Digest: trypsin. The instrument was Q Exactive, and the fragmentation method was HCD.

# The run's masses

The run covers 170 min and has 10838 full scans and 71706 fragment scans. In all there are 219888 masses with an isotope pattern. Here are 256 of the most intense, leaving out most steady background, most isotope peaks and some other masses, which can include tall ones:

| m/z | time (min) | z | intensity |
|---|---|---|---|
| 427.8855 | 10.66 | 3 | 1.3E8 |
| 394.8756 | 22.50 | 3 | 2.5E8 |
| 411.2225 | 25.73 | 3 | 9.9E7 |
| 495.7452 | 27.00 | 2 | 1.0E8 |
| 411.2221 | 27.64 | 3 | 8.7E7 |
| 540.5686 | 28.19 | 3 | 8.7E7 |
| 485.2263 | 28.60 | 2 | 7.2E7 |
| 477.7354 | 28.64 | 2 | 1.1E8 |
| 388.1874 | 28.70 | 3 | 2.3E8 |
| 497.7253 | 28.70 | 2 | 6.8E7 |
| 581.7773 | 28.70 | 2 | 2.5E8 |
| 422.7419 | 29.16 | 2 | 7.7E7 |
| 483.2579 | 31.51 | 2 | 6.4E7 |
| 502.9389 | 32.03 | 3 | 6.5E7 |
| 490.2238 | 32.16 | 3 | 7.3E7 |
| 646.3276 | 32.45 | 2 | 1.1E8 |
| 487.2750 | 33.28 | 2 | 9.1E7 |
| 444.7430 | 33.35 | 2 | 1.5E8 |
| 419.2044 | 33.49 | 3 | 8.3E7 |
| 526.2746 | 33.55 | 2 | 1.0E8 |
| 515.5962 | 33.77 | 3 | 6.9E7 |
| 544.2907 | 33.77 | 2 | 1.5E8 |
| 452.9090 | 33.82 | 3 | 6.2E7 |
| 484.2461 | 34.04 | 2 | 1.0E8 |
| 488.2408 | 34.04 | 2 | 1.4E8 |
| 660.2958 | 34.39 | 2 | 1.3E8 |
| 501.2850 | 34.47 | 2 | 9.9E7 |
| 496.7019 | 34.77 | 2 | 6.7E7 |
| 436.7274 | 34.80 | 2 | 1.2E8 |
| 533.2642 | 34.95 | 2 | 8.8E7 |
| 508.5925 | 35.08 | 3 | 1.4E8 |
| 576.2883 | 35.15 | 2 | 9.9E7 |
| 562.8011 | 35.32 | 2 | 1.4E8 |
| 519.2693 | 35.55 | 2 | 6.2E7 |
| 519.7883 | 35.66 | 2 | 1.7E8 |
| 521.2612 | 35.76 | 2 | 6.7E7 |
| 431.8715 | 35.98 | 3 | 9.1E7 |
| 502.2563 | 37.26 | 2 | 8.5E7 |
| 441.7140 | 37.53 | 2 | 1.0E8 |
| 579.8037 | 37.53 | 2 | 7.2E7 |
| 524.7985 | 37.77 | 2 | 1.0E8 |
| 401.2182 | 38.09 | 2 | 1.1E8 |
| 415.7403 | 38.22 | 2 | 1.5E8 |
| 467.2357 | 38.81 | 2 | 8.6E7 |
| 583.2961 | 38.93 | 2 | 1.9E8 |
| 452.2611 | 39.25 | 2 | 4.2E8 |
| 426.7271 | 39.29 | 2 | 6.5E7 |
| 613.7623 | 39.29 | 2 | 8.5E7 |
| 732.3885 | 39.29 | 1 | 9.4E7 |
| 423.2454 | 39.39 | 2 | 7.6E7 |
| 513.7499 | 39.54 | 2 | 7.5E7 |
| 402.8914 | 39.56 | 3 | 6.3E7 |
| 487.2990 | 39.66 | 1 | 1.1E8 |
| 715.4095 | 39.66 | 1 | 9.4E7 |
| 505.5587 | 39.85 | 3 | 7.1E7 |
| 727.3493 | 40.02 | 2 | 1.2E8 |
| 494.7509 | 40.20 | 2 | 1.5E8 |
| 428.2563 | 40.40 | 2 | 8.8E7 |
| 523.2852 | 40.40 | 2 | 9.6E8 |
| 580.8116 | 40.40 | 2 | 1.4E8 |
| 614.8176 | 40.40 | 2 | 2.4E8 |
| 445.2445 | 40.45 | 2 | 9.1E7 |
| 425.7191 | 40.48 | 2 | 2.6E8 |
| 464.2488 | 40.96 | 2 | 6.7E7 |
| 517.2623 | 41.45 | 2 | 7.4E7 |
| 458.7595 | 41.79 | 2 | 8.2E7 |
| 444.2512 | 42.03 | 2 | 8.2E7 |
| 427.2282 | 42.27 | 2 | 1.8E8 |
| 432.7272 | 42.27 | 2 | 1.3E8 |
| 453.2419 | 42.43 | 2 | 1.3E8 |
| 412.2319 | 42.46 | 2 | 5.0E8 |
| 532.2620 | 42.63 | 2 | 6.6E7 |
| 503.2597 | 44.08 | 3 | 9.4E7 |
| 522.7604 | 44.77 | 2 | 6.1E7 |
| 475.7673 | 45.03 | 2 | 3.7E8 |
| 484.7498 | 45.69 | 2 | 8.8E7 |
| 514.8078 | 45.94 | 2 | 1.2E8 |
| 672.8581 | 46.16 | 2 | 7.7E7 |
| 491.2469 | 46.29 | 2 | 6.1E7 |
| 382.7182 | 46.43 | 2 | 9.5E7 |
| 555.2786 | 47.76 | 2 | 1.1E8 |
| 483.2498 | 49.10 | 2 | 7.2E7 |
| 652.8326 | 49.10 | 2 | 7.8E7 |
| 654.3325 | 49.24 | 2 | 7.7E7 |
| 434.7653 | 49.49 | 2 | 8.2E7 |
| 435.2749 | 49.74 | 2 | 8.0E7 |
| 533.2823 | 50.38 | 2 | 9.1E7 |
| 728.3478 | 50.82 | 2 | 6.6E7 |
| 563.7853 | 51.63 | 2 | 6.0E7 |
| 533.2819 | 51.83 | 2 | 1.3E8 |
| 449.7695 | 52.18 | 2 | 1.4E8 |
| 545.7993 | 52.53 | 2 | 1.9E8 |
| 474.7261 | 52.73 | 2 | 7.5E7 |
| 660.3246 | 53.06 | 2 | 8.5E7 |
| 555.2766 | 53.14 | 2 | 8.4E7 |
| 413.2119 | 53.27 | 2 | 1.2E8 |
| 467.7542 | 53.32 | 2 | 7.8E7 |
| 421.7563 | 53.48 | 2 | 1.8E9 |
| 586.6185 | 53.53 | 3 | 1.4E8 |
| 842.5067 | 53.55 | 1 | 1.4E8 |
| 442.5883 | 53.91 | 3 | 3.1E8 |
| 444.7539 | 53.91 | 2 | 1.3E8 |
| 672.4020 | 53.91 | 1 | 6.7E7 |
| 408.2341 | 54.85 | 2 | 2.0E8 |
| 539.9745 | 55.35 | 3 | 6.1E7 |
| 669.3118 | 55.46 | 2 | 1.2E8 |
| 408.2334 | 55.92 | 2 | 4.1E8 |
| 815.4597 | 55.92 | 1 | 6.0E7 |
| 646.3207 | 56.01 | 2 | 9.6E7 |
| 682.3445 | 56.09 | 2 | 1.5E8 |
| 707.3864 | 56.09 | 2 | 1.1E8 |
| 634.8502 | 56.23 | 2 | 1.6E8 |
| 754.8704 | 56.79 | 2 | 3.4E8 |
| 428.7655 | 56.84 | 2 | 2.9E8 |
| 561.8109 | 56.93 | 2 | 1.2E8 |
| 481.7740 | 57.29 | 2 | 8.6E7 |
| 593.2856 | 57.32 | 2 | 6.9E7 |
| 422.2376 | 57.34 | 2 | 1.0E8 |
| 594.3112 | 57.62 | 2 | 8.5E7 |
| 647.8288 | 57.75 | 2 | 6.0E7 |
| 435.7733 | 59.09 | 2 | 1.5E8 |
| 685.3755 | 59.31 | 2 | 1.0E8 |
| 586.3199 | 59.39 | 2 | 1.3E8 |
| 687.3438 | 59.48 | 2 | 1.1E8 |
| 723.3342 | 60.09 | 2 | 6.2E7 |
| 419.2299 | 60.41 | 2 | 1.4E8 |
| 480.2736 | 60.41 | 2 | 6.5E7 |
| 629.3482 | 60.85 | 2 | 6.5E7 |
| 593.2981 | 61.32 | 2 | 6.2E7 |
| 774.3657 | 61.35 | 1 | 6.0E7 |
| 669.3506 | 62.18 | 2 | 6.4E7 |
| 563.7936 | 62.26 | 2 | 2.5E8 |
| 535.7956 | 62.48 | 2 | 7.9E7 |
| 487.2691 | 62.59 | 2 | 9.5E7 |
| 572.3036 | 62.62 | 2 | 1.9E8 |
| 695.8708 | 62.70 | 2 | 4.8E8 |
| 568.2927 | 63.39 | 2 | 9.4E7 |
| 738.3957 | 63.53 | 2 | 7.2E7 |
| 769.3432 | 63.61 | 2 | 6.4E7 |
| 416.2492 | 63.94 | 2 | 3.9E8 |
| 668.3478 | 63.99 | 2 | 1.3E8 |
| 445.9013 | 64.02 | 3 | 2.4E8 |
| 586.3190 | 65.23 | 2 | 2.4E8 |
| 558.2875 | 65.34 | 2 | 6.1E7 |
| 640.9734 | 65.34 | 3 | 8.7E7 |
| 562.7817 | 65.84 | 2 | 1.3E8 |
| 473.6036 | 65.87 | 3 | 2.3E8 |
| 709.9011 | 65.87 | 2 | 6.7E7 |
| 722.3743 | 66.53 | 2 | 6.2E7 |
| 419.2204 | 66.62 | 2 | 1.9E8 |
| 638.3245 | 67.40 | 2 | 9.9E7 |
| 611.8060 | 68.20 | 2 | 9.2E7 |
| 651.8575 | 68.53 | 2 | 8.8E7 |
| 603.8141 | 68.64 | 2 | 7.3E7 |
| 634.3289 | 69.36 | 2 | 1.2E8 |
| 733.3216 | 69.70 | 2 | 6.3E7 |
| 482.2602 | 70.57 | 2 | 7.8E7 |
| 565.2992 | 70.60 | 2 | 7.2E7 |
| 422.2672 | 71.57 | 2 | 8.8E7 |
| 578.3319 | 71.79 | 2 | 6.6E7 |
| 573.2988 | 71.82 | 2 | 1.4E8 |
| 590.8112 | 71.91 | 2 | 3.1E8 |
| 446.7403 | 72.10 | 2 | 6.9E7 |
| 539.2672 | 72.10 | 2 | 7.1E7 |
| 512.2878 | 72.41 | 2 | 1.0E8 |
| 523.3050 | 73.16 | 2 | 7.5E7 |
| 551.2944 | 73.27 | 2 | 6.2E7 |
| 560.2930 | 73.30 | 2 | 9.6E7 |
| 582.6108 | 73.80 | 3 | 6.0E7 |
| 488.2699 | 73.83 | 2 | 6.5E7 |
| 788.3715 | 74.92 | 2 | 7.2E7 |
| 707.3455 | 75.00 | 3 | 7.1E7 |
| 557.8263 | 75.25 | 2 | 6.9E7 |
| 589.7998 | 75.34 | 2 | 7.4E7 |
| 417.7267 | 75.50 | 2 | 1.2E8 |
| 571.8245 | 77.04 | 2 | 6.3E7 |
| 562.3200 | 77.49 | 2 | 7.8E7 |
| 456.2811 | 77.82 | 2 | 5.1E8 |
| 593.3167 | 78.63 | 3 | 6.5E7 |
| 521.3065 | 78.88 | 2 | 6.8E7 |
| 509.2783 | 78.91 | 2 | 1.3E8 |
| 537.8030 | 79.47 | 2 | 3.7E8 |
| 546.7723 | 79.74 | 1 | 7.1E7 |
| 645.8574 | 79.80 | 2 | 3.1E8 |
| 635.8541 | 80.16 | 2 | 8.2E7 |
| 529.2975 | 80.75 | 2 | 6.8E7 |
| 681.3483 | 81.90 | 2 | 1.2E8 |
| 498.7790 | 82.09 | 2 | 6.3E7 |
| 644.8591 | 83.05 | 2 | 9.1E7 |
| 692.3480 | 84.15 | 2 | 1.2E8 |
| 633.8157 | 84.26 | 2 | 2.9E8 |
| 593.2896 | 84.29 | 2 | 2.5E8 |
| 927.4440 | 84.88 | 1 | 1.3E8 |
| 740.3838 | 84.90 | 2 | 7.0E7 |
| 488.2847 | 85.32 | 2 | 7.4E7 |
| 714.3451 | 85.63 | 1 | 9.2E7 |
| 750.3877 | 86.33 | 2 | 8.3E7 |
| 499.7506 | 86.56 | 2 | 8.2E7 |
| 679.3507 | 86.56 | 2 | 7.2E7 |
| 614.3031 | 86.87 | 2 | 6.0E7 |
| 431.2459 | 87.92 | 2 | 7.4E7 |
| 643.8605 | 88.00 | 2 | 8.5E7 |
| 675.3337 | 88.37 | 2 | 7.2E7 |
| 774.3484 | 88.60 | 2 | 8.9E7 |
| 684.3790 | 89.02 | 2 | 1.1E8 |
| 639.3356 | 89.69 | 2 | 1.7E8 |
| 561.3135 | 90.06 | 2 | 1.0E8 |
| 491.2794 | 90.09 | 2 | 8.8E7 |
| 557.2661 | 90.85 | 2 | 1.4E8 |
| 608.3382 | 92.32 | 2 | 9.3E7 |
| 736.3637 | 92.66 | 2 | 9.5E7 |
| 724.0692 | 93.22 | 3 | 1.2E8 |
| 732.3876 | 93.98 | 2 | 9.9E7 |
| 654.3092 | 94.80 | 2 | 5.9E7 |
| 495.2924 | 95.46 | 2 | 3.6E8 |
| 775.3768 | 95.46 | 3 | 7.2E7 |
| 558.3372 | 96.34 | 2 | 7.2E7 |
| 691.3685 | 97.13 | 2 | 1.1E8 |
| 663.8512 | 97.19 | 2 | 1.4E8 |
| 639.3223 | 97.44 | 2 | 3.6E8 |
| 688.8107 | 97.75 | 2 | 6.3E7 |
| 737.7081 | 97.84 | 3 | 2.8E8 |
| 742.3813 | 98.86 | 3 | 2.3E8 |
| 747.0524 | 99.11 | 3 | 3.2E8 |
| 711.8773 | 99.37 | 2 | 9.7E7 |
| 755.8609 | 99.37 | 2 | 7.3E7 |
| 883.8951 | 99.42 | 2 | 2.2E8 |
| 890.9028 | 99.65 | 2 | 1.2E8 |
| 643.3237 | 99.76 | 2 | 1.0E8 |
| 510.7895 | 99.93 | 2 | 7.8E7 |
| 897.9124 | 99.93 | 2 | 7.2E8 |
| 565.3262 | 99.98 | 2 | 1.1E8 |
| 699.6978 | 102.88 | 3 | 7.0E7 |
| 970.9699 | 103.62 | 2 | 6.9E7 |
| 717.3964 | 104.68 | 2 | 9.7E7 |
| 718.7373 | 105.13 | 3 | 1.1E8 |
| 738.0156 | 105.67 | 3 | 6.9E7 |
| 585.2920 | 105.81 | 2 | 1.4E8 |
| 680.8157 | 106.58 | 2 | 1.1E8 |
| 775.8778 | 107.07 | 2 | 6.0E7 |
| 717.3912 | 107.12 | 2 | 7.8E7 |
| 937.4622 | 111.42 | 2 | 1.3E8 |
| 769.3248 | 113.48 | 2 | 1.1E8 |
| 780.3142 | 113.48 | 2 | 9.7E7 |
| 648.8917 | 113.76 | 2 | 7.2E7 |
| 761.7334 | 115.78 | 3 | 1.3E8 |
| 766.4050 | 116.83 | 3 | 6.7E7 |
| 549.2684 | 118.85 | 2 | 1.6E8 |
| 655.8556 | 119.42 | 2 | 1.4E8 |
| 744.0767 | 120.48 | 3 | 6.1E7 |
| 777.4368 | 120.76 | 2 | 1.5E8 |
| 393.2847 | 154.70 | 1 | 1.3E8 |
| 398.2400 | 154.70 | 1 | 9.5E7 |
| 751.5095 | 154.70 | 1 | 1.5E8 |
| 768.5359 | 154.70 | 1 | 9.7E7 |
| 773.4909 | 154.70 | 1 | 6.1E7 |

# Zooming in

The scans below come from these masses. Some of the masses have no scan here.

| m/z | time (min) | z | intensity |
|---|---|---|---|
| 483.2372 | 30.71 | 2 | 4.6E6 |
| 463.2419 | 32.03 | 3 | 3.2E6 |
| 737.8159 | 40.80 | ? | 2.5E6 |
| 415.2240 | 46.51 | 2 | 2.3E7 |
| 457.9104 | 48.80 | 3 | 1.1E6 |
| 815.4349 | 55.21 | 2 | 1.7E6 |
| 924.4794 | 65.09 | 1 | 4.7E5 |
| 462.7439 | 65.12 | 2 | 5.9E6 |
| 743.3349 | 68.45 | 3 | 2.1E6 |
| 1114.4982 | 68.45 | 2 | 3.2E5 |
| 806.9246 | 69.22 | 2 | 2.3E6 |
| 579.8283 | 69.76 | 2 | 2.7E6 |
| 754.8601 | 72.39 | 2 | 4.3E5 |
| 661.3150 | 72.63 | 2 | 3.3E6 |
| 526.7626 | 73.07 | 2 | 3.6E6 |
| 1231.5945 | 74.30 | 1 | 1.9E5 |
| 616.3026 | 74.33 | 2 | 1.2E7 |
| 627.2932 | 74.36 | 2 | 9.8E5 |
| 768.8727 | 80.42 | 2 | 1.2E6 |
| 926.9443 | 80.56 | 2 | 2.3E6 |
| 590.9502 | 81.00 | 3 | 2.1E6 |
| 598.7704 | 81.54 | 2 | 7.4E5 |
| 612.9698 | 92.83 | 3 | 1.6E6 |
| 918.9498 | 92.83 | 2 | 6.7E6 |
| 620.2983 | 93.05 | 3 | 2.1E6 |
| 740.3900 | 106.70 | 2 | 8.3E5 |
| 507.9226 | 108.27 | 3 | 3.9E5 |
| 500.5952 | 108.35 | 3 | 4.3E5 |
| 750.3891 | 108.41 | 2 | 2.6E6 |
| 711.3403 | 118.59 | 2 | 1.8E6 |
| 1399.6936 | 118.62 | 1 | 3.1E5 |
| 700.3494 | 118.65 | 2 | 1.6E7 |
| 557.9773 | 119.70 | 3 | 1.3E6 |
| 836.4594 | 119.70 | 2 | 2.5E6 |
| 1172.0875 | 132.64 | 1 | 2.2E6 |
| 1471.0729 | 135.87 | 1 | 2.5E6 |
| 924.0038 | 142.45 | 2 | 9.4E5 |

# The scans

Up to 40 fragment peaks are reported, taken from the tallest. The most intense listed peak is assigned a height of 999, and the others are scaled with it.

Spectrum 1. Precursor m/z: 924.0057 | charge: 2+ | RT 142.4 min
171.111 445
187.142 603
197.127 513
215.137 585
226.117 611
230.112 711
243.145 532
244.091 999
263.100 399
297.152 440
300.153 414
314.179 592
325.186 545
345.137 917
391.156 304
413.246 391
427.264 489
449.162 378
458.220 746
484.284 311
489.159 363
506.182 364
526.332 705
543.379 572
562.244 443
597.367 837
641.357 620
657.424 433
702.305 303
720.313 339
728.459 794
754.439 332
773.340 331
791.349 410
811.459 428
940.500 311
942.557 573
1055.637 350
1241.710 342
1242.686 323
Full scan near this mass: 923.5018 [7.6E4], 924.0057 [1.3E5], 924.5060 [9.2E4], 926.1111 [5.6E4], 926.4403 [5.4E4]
Hits:
1. LTQDFDALDVANKIGII via the M+1 peak	0.99
Ion assignments: y5 (543.379), y6 (657.424), y7 (728.459), y9 (942.557), y10 (1055.637), b2 (215.137), b4 (458.220), b6 (720.313), b7 (791.349), b2-H2O (197.127), b3-H2O (325.186), b6-H2O (702.305), b7-H2O (773.340), a2 (187.142), internal DAL (300.153), internal ANK (314.179), internal TQD (345.137), internal QDF (391.156), internal VANK (413.246), internal ANKI (427.264), internal DFDA (449.162), internal QDFD (506.182)

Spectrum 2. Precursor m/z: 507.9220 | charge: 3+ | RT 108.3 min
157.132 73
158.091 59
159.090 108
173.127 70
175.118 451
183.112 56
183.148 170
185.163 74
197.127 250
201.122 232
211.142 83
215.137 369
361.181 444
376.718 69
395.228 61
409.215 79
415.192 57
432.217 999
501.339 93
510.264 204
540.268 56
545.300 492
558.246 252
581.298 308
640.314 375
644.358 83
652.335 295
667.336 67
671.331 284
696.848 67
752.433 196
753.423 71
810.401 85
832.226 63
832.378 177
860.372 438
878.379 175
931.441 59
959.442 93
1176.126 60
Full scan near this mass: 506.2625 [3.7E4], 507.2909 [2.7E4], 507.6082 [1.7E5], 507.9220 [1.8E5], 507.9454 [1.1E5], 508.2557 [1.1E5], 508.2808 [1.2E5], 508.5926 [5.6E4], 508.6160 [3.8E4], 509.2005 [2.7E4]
Hits:
1. ELAENLGEVLAGER + a sodium ion in place of a proton (+21.982 Da) (site open)	0.90
Ion assignments: y1 (175.118), y3 (361.181), y4 (432.217), y5 (545.300), y10++ (540.268), y12++ (640.314), y13++ (696.848), b8 (878.379), y1-NH3 (158.091), y4-NH3 (415.192), b8-H2O (860.372), b9-H2O (959.442), a2 (215.137)

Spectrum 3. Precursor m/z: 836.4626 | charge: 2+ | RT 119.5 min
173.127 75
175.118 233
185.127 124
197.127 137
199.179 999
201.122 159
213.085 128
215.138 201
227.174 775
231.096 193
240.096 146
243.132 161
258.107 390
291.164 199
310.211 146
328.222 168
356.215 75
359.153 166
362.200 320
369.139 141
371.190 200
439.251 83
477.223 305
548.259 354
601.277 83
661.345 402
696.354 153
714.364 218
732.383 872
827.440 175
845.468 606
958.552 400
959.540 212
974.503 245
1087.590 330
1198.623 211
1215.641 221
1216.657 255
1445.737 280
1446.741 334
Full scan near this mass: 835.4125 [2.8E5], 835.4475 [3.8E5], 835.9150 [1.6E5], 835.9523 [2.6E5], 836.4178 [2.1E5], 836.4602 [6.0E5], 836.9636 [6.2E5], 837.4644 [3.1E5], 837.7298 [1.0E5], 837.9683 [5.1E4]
Hits:
1. ILTEQELIALADAGSK	0.99
Ion assignments: y3 (291.164), y4 (362.200), y5 (477.223), y6 (548.259), y7 (661.345), y8 (732.383), y9 (845.468), y10 (958.552), y11 (1087.590), y12 (1215.641), y14 (1445.737), b2 (227.174), b3 (328.222), b6 (714.364), b7 (827.440), y12-NH3 (1198.623), b3-H2O (310.211), b4-H2O (439.251), b6-H2O (696.354), a2 (199.179), internal IA (185.127), internal LT-H2O (197.127), internal TE-H2O (213.085), internal LT (215.138), internal TE (231.096), internal EQ-H2O (240.096), internal EL (243.132), internal EQ (258.107), internal ELI (356.215), internal TEQ (359.153), internal QEL (371.190), y14 isotope (1446.741)

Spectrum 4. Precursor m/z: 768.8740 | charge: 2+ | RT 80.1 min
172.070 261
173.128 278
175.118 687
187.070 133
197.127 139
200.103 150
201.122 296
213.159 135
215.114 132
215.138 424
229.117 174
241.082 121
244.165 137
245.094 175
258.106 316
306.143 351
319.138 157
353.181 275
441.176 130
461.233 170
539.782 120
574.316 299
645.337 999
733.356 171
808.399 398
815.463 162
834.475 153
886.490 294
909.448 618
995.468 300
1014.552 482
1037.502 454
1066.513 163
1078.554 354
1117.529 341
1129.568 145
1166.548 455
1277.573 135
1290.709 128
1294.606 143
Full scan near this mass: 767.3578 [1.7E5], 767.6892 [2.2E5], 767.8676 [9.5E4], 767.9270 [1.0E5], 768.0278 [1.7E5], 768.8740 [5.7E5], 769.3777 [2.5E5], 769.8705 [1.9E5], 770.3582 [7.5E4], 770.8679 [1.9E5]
Hits:
1. ELQEQTYPEMLR	0.99
Ion assignments: y1 (175.118), y5 (645.337), y6 (808.399), y7 (909.448), y8 (1037.502), y9 (1166.548), y10 (1294.606), y10-NH3 (1277.573), b3-H2O (353.181), a2 (215.138), internal QE (258.106)

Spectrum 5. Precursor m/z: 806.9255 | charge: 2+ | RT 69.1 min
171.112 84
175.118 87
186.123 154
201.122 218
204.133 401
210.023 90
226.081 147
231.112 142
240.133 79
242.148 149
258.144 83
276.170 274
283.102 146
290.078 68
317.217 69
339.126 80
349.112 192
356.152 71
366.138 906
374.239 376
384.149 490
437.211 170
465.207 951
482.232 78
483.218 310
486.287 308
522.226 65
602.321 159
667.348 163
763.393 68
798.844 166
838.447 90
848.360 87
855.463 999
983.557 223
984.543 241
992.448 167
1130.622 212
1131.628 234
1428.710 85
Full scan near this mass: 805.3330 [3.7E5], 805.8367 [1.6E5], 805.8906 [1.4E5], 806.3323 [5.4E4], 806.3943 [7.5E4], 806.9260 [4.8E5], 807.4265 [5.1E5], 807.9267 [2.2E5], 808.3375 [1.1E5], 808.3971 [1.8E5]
Hits:
1. [Gln->pyro-Glu]-QNGTVFKPGNNVGIGK	0.99
Ion assignments: y2 (204.133), y3 (317.217), y4 (374.239), y9 (855.463), y10 (983.557), y11 (1130.622), b2 (226.081), b3 (283.102), b4 (384.149), b5 (483.218), y2-H2O (186.123), b4-H2O (366.138), b5-H2O (465.207), a4 (356.152), internal GI (171.112), internal TV (201.122), internal GTV-H2O (240.133), internal GTV (258.144), internal FK (276.170), internal PGNNV (482.232), y11 isotope (1131.628)

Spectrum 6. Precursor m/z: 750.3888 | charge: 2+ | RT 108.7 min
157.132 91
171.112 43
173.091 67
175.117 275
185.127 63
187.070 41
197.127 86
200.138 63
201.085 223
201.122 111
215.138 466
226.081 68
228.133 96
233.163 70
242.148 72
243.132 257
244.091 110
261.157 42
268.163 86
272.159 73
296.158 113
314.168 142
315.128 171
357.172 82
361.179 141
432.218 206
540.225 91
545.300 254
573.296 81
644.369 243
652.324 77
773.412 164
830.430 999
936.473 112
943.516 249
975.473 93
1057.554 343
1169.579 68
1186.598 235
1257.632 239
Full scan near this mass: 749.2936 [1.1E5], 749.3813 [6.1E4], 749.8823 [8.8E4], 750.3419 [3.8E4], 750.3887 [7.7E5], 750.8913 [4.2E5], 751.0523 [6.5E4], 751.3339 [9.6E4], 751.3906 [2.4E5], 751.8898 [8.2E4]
Compared with scan 2, the neutral mass is about 21.98 Da lighter. The peaks in common include scan 2's y1, y3, y4 and y5.
Hits:
1. ELAENLGEVLAGER	0.99
Ion assignments: y1 (175.117), y3 (361.179), y4 (432.218), y5 (545.300), y6 (644.369), y7 (773.412), y8 (830.430), y9 (943.516), y10 (1057.554), y11 (1186.598), y12 (1257.632), b2 (243.132), b3 (314.168), y11-NH3 (1169.579), b3-H2O (296.158), b5-NH3 (540.225), b6-H2O (652.324), a2 (215.138), internal LA-CO (157.132), internal LG (171.112), internal AE-CO (173.091), internal LA (185.127), internal GE (187.070), internal NL-CO (200.138), internal AE (201.085), internal EN-H2O (226.081), internal NL (228.133), internal LAG (242.148), internal EN (244.091), internal AEN (315.128), internal ENL (357.172)

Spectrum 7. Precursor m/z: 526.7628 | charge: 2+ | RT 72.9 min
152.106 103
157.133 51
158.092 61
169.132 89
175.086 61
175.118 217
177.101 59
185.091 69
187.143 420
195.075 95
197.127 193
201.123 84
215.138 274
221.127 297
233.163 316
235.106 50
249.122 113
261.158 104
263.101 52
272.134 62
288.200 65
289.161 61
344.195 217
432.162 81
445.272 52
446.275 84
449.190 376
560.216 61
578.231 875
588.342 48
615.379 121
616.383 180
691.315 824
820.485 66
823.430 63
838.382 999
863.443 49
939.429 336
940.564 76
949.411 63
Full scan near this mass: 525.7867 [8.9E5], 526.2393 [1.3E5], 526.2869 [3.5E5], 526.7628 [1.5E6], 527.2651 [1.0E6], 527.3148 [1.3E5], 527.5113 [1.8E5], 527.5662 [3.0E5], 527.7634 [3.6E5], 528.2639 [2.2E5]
Hits:
1. LTFLEC[Carbamidomethyl]NR	0.99
Ion assignments: y1 (175.118), y2 (289.161), y3 (449.190), y4 (578.231), y5 (691.315), y6 (838.382), y7 (939.429), b2 (215.138), y1-NH3 (158.092), y2-NH3 (272.134), y3-NH3 (432.162), y4-H2O (560.216), b2-H2O (197.127), b3-H2O (344.195), a2 (187.143), internal TF-CO (221.127), internal FL-CO (233.163), internal TF (249.122), internal FL (261.158)

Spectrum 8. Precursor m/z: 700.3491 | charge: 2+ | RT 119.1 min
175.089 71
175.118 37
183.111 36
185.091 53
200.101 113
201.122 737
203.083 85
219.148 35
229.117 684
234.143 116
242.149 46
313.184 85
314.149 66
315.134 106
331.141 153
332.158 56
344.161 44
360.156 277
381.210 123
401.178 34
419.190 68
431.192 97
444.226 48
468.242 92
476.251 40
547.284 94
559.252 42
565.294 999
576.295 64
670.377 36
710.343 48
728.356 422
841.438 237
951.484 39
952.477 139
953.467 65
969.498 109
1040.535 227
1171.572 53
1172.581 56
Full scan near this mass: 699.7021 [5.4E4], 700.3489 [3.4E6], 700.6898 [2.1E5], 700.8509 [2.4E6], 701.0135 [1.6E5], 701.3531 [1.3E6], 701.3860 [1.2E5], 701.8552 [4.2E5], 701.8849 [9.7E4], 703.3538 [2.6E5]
Hits:
1. DLMAQLYPSFSK	0.99
Ion assignments: y2 (234.143), y3 (381.210), y4 (468.242), y5 (565.294), y6 (728.356), y7 (841.438), y8 (969.498), y9 (1040.535), y10 (1171.572), b2 (229.117), b3 (360.156), b4 (431.192), b5 (559.252), y5-H2O (547.284), y6-H2O (710.343), y8-H2O (951.484), y8-NH3 (952.477), y8-H2O++ (476.251), a2 (201.122), a3 (332.158), internal MA-CO (175.089), internal PS (185.091), internal AQ (200.101), internal MA (203.083), internal QL (242.149), internal AQL (313.184), internal MAQ (331.141), internal PSFS (419.190), internal LMAQ (444.226), y10 isotope (1172.581)

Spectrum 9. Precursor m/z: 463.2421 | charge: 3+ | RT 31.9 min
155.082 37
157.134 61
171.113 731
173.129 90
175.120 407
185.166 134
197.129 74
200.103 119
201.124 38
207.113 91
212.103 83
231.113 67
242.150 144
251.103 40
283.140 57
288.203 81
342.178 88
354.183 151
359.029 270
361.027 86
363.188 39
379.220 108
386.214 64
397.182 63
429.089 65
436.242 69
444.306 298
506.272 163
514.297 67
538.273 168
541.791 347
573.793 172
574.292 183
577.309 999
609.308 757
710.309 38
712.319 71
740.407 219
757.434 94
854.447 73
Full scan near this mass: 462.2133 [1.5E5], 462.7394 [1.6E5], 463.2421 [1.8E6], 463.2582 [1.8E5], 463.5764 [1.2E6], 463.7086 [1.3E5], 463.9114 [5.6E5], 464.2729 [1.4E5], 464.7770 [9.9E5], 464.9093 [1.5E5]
Hits:
1. AVAAGM[Oxidation]NPTDVR[Methyl]R	0.75
2. AVAAGM[Oxidation]NPTD[Methyl]VRR	0.10
The doubt is over which residue is modified.
Ion assignments, assuming the first: y1 (175.120), y3 (444.306), y6 (757.434), y6++ (379.220), y7++ (436.242), y9++ (538.273), y10++ (573.793), y11++ (609.308), b2 (171.113), b3 (242.150), y6-NH3 (740.407), y7-NH3 (854.447), y9-CH4SO++ (506.272), y10-CH4SO++ (541.791), y11-CH4SO++ (577.309), internal AAG (200.103), internal NP (212.103), y10++ isotope (574.292)

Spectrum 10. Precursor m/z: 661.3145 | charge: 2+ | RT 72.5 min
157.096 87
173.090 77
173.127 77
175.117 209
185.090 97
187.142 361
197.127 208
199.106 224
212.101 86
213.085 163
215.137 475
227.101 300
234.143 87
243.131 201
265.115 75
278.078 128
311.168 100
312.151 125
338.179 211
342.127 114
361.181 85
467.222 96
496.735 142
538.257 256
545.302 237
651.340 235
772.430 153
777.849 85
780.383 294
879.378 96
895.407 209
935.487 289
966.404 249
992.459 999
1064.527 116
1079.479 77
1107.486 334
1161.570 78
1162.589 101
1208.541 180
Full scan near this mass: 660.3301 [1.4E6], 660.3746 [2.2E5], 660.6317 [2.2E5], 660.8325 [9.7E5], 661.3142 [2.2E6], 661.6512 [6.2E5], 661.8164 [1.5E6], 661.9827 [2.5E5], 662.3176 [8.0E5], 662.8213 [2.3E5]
Hits: none found

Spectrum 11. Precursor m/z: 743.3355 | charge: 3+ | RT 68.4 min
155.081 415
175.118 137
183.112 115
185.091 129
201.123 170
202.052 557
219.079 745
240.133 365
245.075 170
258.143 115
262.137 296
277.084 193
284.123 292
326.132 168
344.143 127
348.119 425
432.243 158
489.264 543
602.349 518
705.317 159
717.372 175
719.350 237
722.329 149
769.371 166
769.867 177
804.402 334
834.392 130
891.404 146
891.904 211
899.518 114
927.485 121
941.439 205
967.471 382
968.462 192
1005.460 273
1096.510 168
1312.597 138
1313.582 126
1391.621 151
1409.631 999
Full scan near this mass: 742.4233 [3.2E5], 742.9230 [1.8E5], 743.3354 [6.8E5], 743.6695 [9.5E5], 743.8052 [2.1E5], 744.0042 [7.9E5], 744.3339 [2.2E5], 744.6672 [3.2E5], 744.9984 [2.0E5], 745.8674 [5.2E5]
Hits:
1. AMEVDEKPTEEYSDIGGLDK via the M+2 peak	0.90
Ion assignments: y2 (262.137), y4 (432.243), y5 (489.264), y6 (602.349), y7 (717.372), y8 (804.402), y9 (967.471), y10 (1096.510), internal EVD-H2O (326.132), internal EVD (344.143)

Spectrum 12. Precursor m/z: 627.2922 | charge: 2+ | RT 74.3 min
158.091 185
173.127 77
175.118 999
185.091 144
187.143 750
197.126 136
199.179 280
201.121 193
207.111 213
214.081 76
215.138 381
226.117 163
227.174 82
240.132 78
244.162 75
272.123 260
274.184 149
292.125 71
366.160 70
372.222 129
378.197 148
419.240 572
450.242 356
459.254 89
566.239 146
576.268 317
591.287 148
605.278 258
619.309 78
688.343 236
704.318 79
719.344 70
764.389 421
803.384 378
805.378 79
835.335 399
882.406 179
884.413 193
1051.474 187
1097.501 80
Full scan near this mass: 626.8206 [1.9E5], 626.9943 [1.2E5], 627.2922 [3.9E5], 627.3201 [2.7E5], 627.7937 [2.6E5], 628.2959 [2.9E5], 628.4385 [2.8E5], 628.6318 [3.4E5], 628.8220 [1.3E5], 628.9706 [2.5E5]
Hits:
1. TLEAEPGDMIR with a sodium ion in place of a proton (+21.982 Da); the site is not settled	0.90
Ion assignments: y1 (175.118), y3 (419.240), y5 (591.287), y6 (688.343), b2 (215.138), b3 (366.160), b5 (566.239), b8 (835.335), y1-NH3 (158.091), b2-H2O (197.126), a2 (187.143)

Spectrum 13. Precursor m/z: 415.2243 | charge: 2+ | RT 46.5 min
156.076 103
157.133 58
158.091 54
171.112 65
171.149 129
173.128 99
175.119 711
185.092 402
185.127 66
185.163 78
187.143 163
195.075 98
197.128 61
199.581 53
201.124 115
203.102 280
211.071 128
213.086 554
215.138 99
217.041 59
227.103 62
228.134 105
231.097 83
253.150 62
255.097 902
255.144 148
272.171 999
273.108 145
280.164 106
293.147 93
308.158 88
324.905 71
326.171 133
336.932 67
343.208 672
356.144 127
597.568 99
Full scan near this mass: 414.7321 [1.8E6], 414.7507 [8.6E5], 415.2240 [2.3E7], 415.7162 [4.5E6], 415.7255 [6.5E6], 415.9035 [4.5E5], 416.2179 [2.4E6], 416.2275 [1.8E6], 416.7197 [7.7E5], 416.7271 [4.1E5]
Hits: no peptide assigned

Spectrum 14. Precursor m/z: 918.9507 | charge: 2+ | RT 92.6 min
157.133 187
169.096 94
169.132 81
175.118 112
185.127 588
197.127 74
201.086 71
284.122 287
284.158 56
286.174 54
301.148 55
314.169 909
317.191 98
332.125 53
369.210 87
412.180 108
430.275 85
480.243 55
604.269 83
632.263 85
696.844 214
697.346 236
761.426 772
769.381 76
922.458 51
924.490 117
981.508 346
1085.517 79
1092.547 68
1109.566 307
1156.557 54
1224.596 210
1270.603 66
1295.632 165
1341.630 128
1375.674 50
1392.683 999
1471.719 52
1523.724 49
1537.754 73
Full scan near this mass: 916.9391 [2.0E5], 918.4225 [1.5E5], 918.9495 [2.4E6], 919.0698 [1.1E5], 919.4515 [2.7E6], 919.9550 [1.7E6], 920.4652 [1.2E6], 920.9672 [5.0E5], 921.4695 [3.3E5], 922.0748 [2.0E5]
Hits:
1. LAEMPADQGYPAYLAAR	0.99
Ion assignments: y1 (175.118), y3 (317.191), y4 (430.275), y7 (761.426), y8 (924.490), y9 (981.508), y10 (1109.566), y11 (1224.596), y12 (1295.632), y13 (1392.683), y13++ (696.844), y14 (1523.724), b2 (185.127), b3 (314.169), y10-NH3 (1092.547), a2 (157.133), a3 (286.174), internal PA (169.096), internal AE (201.086), internal PAD (284.122), internal AEM (332.125), internal PADQ (412.180), internal PADQGY (632.263), y13++ isotope (697.346)

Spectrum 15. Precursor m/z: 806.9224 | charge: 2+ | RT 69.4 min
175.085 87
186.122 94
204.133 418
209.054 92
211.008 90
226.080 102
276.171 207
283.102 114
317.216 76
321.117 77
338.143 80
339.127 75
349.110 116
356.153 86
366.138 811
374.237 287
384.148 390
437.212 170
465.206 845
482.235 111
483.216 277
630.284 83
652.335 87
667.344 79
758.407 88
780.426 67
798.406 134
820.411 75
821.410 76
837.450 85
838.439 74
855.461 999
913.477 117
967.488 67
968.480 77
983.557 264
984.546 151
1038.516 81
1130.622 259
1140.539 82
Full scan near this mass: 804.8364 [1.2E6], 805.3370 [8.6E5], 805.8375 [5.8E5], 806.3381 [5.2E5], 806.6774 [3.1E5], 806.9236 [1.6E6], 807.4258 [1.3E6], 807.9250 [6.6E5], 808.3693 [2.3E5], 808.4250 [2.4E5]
The same precursor as scan 5 and at about the same time. Recurring here: scan 5's b4, b5, y2, y3, y4, y9, y10 and y11.
Hits:
1. [Gln->pyro-Glu]-QNGTVFKPGNNVGIGK	0.99
Ion assignments: y2 (204.133), y3 (317.216), y4 (374.237), y8 (758.407), y9 (855.461), y10 (983.557), y11 (1130.622), b2 (226.080), b3 (283.102), b4 (384.148), b5 (483.216), b6 (630.284), b11 (1140.539), y2-H2O (186.122), y9-NH3 (838.439), b2-NH3 (209.054), b4-H2O (366.138), b5-H2O (465.206), a4 (356.153), precursor-NH3++ (798.406), internal FK (276.171), internal PGNNV (482.235)

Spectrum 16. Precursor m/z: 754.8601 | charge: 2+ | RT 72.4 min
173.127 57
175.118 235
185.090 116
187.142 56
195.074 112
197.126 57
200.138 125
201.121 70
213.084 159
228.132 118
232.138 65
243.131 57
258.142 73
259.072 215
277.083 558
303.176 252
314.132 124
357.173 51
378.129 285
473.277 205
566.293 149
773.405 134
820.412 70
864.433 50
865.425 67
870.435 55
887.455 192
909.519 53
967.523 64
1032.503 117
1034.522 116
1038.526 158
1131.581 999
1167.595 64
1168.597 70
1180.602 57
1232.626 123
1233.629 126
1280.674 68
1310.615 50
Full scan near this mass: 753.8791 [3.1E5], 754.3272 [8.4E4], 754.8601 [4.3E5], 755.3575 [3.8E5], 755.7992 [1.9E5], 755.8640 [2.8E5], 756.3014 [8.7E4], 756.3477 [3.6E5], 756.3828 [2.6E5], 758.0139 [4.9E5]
Hits:
1. M[Oxidation]ETPFNSNVGIAGR	0.99
Ion assignments: y1 (175.118), y2 (232.138), y3 (303.176), y5 (473.277), y9 (887.455), y10 (1034.522), y11 (1131.581), y11++ (566.293), y12 (1232.626), b2 (277.083), b3 (378.129), y9-NH3 (870.435), b2-CH4SO (213.084), b2-H2O (259.072), b3-CH4SO (314.132), y12 isotope (1233.629)

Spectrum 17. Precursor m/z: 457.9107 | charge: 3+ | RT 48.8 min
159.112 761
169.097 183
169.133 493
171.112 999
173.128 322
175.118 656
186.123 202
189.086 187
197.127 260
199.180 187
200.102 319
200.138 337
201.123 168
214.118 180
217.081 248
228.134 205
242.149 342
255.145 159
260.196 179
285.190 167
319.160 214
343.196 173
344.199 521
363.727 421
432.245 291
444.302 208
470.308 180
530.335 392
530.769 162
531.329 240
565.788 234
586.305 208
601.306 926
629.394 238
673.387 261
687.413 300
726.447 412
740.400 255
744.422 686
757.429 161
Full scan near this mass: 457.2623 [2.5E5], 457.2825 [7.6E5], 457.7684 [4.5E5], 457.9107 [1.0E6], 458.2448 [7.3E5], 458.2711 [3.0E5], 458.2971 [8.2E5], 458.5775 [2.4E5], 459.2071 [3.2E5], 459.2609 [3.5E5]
Hits:
1. AVAAGMNPTDVR[Methyl]R	0.30
2. AVAAGMNPTD[Methyl]VRR	0.10
The doubt is over which residue is modified.
Ion assignments, assuming the first: y1 (175.118), y3 (444.302), y6 (757.429), y10++ (565.788), y11++ (601.306), b2 (171.112), b3 (242.149), y6-NH3 (740.400), internal AAG (200.102)

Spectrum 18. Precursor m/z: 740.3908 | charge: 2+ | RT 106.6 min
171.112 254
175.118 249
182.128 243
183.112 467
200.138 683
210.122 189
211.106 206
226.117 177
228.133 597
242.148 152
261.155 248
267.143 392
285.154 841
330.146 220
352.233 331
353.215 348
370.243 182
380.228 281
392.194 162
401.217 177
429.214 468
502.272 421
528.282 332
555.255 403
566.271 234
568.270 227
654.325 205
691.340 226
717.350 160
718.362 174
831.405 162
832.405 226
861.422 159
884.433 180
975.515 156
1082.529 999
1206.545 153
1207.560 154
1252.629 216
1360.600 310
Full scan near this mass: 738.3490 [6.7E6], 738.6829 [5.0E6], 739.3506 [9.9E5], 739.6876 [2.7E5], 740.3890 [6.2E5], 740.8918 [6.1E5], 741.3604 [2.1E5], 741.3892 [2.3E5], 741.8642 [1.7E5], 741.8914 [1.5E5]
Hits:
1. QVGIPTMVVYMNK	0.99
Ion assignments: y2 (261.155), y3 (392.194), y4 (555.255), y5 (654.325), y7 (884.433), y9 (1082.529), y11 (1252.629), b2 (228.133), b3 (285.154), b2-H2O (210.122), b2-NH3 (211.106), b3-H2O (267.143), b4-H2O (380.228), a2 (200.138), internal GI (171.112), internal PTM (330.146), internal PTMV (429.214), internal PTMVV (528.282), internal PTMVVY (691.340)

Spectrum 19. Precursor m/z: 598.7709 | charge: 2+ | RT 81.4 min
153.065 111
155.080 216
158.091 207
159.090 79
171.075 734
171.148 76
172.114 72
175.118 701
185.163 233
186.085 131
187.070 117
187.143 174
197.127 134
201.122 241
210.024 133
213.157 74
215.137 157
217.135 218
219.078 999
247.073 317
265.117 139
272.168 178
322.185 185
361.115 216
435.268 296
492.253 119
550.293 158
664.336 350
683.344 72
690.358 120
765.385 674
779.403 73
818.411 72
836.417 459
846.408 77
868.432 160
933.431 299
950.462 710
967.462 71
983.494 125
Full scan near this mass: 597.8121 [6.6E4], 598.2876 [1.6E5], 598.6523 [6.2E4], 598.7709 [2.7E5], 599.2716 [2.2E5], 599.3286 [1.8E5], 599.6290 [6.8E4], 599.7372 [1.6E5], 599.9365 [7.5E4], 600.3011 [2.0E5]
Hits:
1. DMNATNDLFR	0.99
Ion assignments: y1 (175.118), y2 (322.185), y3 (435.268), y4 (550.293), y5 (664.336), y6 (765.385), y7 (836.417), y8 (950.462), b2 (247.073), b3 (361.115), y1-NH3 (158.091), y7-H2O (818.411), y8-NH3 (933.431), a2 (219.078), internal NA (186.085)

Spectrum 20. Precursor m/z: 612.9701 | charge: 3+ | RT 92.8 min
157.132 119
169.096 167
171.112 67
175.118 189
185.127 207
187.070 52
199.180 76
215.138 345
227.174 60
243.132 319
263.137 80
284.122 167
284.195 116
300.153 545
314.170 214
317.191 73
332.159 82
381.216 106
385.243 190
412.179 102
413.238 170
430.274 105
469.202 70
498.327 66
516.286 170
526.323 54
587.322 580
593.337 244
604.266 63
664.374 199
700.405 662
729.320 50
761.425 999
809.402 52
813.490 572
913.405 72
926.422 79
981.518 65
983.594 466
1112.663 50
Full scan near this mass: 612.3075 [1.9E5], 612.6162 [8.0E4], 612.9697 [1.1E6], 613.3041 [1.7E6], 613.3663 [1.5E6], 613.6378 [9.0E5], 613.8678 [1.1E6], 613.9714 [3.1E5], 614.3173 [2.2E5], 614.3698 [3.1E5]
The same neutral mass as scan 14, at another charge and at about the same time. The peaks in common include that scan's b2, b3, y1, y3, y4, y7 and y9.
Hits:
1. LAEMPADQGYPAYLAAR	0.99
Ion assignments: y1 (175.118), y3 (317.191), y4 (430.274), y5 (593.337), y6 (664.374), y7 (761.425), y7++ (381.216), y9 (981.518), b2 (185.127), b3 (314.170), b9 (913.405), a2 (157.132), internal PAD (284.122), internal YPA (332.159), internal PADQ (412.179), internal PADQG (469.202)

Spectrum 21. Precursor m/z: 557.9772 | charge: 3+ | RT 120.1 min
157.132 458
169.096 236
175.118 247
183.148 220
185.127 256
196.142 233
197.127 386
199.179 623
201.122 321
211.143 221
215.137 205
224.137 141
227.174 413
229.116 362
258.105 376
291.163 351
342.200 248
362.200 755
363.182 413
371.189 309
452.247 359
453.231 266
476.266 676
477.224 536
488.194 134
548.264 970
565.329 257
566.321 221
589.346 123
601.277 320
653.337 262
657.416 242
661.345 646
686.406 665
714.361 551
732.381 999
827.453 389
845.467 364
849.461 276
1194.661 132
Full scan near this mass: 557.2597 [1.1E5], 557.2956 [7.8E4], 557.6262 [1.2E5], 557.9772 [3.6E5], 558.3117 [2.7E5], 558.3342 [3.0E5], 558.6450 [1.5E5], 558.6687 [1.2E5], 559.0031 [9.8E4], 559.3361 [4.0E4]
The same neutral mass as scan 3, at another charge. The peaks in common include scan 3's b6, y3, y4, y5, y6, y7, y8 and y9.
Hits:
1. ILTEQELIALADAGSK	0.99
Ion assignments: y3 (291.163), y4 (362.200), y5 (477.224), y6 (548.264), y7 (661.345), y8 (732.381), y9 (845.467), b2 (227.174), b6 (714.361), a2 (199.179), internal IA-CO (157.132), internal IA (185.127), internal LT-H2O (197.127), internal LT (215.137), internal EQ (258.105), internal QEL (371.189), internal TEQE (488.194)

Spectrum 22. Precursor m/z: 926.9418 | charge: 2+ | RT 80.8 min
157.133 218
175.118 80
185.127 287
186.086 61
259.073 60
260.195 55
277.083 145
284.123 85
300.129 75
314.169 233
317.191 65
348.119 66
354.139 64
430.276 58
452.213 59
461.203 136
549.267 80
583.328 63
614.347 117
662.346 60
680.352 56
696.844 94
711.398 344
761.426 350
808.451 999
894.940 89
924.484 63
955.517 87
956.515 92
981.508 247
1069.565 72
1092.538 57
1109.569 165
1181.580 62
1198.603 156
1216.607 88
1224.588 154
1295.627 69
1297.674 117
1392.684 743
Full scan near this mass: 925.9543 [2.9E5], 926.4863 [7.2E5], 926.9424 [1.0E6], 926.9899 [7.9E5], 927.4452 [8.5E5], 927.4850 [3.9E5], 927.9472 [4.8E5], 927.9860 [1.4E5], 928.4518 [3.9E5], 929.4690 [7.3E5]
Against scan 20, this peptide measures about 15.98 Da heavier. The peaks in common include that scan's b2, b3, y1, y3, y4, y7 and y9.
Hits:
1. LAEM[Oxidation]PADQGYPAYLAAR	0.90
Ion assignments: y1 (175.118), y3 (317.191), y4 (430.276), y7 (761.426), y8 (924.484), y9 (981.508), y10 (1109.569), y11 (1224.588), y12 (1295.627), y13 (1392.684), y13++ (696.844), b2 (185.127), b3 (314.169), b4 (461.203), y10-NH3 (1092.538), a2 (157.133), precursor-CH4SO++ (894.940), internal QG (186.086), internal EM[Oxidation]-H2O (259.073), internal EM[Oxidation] (277.083), internal PAD (284.123), internal AEM[Oxidation] (348.119)

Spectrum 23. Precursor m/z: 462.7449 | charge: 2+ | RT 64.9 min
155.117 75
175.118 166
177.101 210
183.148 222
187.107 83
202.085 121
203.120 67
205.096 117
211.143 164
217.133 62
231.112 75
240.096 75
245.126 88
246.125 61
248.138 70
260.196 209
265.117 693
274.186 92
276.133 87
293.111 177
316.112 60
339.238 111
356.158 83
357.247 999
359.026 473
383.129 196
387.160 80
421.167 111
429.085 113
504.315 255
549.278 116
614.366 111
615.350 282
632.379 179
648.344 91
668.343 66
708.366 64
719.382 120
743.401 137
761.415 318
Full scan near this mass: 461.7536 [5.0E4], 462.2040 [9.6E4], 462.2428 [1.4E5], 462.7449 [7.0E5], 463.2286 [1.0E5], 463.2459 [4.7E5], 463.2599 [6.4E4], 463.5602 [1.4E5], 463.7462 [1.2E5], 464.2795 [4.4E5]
Hits:
1. YEQFPLK	0.90
Ion assignments: y2 (260.196), y3 (357.247), y4 (504.315), y5 (632.379), y6 (761.415), b2 (293.111), b3 (421.167), y3-H2O (339.238), y5-NH3 (615.350), y6-H2O (743.401), a2 (265.117), internal PL-CO (183.148), internal PL (211.143), internal FP-CO (217.133), internal FP (245.126), internal QF-CO (248.138), internal QF (276.133)

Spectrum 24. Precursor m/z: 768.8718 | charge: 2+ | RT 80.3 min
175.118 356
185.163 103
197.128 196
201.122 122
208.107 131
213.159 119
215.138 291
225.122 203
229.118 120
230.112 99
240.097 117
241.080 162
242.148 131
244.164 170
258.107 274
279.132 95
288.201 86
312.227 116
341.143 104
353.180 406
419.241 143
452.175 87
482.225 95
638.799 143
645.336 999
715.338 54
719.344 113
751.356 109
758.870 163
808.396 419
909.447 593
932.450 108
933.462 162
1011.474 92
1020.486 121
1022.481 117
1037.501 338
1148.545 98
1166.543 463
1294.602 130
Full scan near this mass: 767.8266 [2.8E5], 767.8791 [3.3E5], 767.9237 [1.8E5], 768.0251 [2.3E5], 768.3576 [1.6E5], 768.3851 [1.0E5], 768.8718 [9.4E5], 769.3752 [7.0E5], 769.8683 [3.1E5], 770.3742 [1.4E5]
The same precursor as scan 4 and at about the same time. Shared peaks include that scan's y1, y5, y6, y7, y8, y9 and y10.
Hits:
1. ELQEQTYPEMLR	0.99
Ion assignments: y1 (175.118), y2 (288.201), y3 (419.241), y5 (645.336), y6 (808.396), y7 (909.447), y8 (1037.501), y9 (1166.543), y10 (1294.602), y10-H2O++ (638.799), b2-H2O (225.122), b3-H2O (353.180), b4-H2O (482.225), a2 (215.138), internal QT (230.112), internal QE-H2O (240.097), internal LQ (242.148), internal QE (258.107)

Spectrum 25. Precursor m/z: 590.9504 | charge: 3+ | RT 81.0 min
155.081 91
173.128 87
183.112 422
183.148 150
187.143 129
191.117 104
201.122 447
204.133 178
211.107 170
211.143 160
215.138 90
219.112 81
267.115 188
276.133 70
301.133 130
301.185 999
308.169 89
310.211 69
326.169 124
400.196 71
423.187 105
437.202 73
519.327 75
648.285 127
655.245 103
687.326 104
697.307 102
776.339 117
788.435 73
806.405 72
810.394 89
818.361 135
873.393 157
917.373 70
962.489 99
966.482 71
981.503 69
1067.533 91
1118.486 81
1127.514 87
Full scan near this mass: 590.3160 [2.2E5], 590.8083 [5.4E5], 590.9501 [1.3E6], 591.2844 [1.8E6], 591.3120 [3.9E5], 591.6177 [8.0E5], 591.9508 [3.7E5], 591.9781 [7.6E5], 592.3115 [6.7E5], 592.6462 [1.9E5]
Hits:
1. EVDPLVYHMAAEDPGK	0.90
Ion assignments: y2 (204.133), y3 (301.185), y7 (687.326), y8 (818.361), y10 (1118.486), b2-H2O (211.107), b4-H2O (423.187), a2 (201.122), internal PLV (310.211), internal DPL (326.169), internal VYH (400.196)

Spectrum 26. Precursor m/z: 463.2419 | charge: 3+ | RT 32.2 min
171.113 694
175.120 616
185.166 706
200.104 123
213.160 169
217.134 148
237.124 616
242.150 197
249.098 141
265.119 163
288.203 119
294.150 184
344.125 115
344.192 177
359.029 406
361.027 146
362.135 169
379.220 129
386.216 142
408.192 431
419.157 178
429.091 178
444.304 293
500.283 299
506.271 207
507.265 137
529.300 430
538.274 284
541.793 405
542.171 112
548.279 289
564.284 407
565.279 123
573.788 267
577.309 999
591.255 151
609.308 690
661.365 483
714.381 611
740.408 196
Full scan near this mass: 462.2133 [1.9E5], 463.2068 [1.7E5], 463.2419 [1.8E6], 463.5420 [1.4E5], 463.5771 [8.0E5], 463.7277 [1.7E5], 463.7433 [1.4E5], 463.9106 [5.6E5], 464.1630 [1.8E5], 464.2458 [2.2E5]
Hits:
1. AVAAGM[Oxidation]NPTDVR[Methyl]R	0.60
2. AVAAGM[Oxidation]NPTD[Methyl]VRR	0.25
The doubt is over which residue is modified.
Ion assignments, assuming the first: y1 (175.120), y3 (444.304), y6++ (379.220), y9++ (538.274), y10++ (573.788), y11++ (609.308), b2 (171.113), b3 (242.150), y6-NH3 (740.408), y9-CH4SO++ (506.271), y10-CH4SO++ (541.793), y10-NH3++ (565.279), y11-CH4SO++ (577.309), internal AAG (200.104)

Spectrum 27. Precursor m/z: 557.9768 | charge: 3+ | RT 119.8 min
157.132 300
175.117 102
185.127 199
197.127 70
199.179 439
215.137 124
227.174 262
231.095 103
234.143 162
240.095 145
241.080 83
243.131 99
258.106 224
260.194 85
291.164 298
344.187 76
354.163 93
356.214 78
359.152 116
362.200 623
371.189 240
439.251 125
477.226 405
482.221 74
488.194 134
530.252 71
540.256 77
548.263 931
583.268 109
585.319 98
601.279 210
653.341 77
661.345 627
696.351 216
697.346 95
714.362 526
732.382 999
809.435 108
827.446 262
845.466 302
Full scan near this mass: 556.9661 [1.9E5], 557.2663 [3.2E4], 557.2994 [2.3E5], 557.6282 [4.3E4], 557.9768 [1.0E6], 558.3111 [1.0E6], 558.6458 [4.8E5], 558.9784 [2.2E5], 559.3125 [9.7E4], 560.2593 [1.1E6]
Same precursor as scan 21 and at about the same time. The peaks in common include scan 21's b6, y3, y4, y5, y6, y7, y8 and y9.
Hits:
1. ILTEQELIALADAGSK	0.99
Ion assignments: y2 (234.143), y3 (291.164), y4 (362.200), y5 (477.226), y6 (548.263), y7 (661.345), y8 (732.382), y9 (845.466), b2 (227.174), b5 (585.319), b6 (714.362), b7 (827.446), y4-H2O (344.187), y6-H2O (530.252), b4-H2O (439.251), b6-H2O (696.351), b7-H2O (809.435), a2 (199.179), internal IA-CO (157.132), internal IA (185.127), internal LT-H2O (197.127), internal LT (215.137), internal TE (231.095), internal EQ-H2O (240.095), internal EL (243.131), internal EQ (258.106), internal ELI (356.214), internal TEQ (359.152), internal QEL (371.189), internal TEQE (488.194)

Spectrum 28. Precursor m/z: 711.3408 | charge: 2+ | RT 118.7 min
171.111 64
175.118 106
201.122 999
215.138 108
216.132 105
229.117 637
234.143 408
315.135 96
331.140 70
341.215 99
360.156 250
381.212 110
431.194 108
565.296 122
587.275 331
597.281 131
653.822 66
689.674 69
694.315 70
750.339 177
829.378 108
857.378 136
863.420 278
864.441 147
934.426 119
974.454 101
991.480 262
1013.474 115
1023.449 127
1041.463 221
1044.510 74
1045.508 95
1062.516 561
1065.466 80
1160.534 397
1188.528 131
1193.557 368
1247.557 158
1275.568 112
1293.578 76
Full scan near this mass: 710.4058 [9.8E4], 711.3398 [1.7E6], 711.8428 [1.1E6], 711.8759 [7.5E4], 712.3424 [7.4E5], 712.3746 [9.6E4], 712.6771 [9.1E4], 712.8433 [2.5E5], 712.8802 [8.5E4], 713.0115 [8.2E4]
Hits: none found

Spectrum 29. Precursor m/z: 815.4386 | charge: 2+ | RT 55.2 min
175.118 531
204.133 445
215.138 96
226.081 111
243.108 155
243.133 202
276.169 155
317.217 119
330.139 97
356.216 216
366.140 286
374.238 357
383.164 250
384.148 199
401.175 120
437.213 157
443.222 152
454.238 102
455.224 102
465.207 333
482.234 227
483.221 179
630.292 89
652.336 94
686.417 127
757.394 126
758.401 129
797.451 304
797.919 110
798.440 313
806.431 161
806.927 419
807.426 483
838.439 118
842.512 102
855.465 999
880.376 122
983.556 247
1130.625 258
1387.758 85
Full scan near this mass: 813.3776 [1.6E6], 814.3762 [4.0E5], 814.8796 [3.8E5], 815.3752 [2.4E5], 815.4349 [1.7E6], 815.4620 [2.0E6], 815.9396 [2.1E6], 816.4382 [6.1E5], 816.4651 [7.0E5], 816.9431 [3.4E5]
Compared with scan 5, the neutral mass is about 17.03 Da heavier. The peaks in common include scan 5's y2, y3, y4, y9, y10 and y11. Moved by the same mass: scan 5's b2 to 243.108, b4 to 401.175.
Hits:
1. QNGTVFKPGNNVGIGK	0.99
Ion assignments: y2 (204.133), y3 (317.217), y4 (374.238), y9 (855.465), y10 (983.556), y11 (1130.625), y14 (1387.758), b2 (243.108), b4 (401.175), y9-NH3 (838.439), b2-NH3 (226.081), b4-H2O (383.164), b4-NH3 (384.148), b5-H2O (482.234), b5-NH3 (483.221), b7-H2O (757.394), precursor-H2O++ (806.431), precursor-NH3++ (806.927), internal FK (276.169), precursor-NH3++ isotope (807.426)

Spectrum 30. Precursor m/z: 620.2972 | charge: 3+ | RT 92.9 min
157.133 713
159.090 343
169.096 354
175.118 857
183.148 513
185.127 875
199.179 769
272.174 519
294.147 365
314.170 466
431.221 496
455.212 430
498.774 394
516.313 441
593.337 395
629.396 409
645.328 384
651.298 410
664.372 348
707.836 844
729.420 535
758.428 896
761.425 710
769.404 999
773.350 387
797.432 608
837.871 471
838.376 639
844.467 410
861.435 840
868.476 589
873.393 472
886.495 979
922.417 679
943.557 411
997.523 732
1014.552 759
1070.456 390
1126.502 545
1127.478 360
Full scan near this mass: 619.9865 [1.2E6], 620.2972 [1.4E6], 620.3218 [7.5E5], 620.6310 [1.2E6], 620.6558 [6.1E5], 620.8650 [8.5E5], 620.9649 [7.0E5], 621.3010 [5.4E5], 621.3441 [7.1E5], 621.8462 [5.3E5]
Compared with scan 20, the neutral mass is about 21.98 Da heavier. Recurring here: scan 20's b2, b3, y1, y5, y6 and y7.
Hits:
1. LAEMPADQGYPAYLAAR with a sodium ion in place of a proton (+21.982 Da); the site is not settled	0.90
Ion assignments: y1 (175.118), y5 (593.337), y6 (664.372), y7 (761.425), y13++ (707.836), y14++ (773.350), y15++ (837.871), y16++ (873.393), b2 (185.127), b3 (314.170), a2 (157.133), y15++ isotope (838.376)

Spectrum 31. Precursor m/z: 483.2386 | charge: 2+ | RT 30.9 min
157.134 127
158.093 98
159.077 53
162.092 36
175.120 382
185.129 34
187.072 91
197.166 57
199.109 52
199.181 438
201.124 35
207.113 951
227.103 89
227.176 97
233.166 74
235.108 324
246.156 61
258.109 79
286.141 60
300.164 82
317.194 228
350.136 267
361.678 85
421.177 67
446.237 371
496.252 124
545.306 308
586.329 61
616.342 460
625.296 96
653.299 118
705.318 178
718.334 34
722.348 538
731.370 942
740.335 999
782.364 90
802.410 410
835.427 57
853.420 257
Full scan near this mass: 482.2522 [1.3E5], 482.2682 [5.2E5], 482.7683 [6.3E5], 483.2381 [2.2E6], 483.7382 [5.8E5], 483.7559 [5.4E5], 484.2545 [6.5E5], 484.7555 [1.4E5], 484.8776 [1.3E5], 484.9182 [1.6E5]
Hits:
1. YADAVEAAR	0.99
Ion assignments: y1 (175.120), y2 (246.156), y3 (317.194), y4 (446.237), y5 (545.306), y6 (616.342), y7 (731.370), y8 (802.410), b2 (235.108), b3 (350.136), b4 (421.177), y1-NH3 (158.093), y3-NH3 (300.164), a2 (207.113), internal AD-CO (159.077), internal AD (187.072), internal ADA (258.109), internal DAV (286.141)

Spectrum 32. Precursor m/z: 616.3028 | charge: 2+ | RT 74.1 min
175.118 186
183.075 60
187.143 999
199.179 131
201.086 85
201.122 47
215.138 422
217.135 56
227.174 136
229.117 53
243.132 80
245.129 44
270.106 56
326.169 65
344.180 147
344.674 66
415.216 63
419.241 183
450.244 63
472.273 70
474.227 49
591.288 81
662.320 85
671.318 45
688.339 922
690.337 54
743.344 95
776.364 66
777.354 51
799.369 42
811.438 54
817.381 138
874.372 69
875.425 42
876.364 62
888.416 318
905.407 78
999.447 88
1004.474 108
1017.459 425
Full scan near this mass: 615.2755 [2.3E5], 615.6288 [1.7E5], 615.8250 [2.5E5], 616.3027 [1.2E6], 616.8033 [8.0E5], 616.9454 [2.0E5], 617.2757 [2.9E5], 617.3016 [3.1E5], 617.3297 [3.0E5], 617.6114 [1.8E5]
Relative to scan 12, this peptide measures about 21.98 Da lighter. Recurring here: scan 12's b2, y1, y3, y5 and y6. Moved by the same mass: scan 12's b3 to 344.180.
Hits:
1. TLEAEPGDMIR	0.99
Ion assignments: y1 (175.118), y3 (419.241), y5 (591.288), y6 (688.339), y6++ (344.674), y7 (817.381), y8 (888.416), y9 (1017.459), b2 (215.138), b3 (344.180), b4 (415.216), y6-NH3 (671.318), y7-H2O (799.369), y9-H2O (999.447), b3-H2O (326.169), a2 (187.143), internal EA-H2O (183.075), internal EA (201.086), internal MI-CO (217.135), internal LE (243.132), internal MI (245.129), internal PGD (270.106)

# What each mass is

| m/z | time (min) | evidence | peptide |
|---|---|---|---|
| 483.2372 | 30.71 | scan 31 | YADAVEAAR |
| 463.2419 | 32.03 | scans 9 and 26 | AVAAGM[Oxidation]NPTDVR[Methyl]R (site uncertain) |
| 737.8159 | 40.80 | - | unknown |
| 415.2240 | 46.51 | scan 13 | unknown |
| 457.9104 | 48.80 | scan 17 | AVAAGMNPTDVR[Methyl]R (only a guess) |
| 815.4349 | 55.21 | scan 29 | QNGTVFKPGNNVGIGK |
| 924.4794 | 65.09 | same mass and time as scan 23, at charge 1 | YEQFPLK |
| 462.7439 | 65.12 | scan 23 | YEQFPLK |
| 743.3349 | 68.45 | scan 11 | AMEVDEKPTEEYSDIGGLDK via the M+2 peak |
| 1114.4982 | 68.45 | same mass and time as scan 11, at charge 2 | AMEVDEKPTEEYSDIGGLDK via the M+2 peak |
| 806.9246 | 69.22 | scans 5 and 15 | [Gln->pyro-Glu]-QNGTVFKPGNNVGIGK |
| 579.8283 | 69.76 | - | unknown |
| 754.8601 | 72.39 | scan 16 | M[Oxidation]ETPFNSNVGIAGR |
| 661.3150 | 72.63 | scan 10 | unknown |
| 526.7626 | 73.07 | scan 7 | LTFLEC[Carbamidomethyl]NR |
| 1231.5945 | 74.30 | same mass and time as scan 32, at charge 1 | TLEAEPGDMIR |
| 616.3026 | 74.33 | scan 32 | TLEAEPGDMIR |
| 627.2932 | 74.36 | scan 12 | TLEAEPGDMIR with a sodium ion in place of a proton (+21.982 Da); the site is not settled |
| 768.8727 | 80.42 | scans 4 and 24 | ELQEQTYPEMLR |
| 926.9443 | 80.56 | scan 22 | LAEM[Oxidation]PADQGYPAYLAAR |
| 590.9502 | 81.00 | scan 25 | EVDPLVYHMAAEDPGK |
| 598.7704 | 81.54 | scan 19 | DMNATNDLFR |
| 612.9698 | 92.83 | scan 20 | LAEMPADQGYPAYLAAR |
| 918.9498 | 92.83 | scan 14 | LAEMPADQGYPAYLAAR |
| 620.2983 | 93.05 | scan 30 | LAEMPADQGYPAYLAAR with a sodium ion in place of a proton (+21.982 Da) (unlocalised) |
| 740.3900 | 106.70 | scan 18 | QVGIPTMVVYMNK |
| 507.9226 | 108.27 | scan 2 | ELAENLGEVLAGER, carrying a sodium ion in place of a proton (+21.982 Da) at an undetermined site |
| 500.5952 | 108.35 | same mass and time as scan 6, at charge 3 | ELAENLGEVLAGER |
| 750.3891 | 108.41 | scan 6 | ELAENLGEVLAGER |
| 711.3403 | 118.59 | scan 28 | unknown |
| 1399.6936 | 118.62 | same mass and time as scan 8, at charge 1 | DLMAQLYPSFSK |
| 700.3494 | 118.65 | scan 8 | DLMAQLYPSFSK |
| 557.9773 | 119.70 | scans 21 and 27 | ILTEQELIALADAGSK |
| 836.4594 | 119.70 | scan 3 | ILTEQELIALADAGSK |
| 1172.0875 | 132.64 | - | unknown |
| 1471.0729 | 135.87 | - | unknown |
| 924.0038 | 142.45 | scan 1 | LTQDFDALDVANKIGII via the M+1 peak |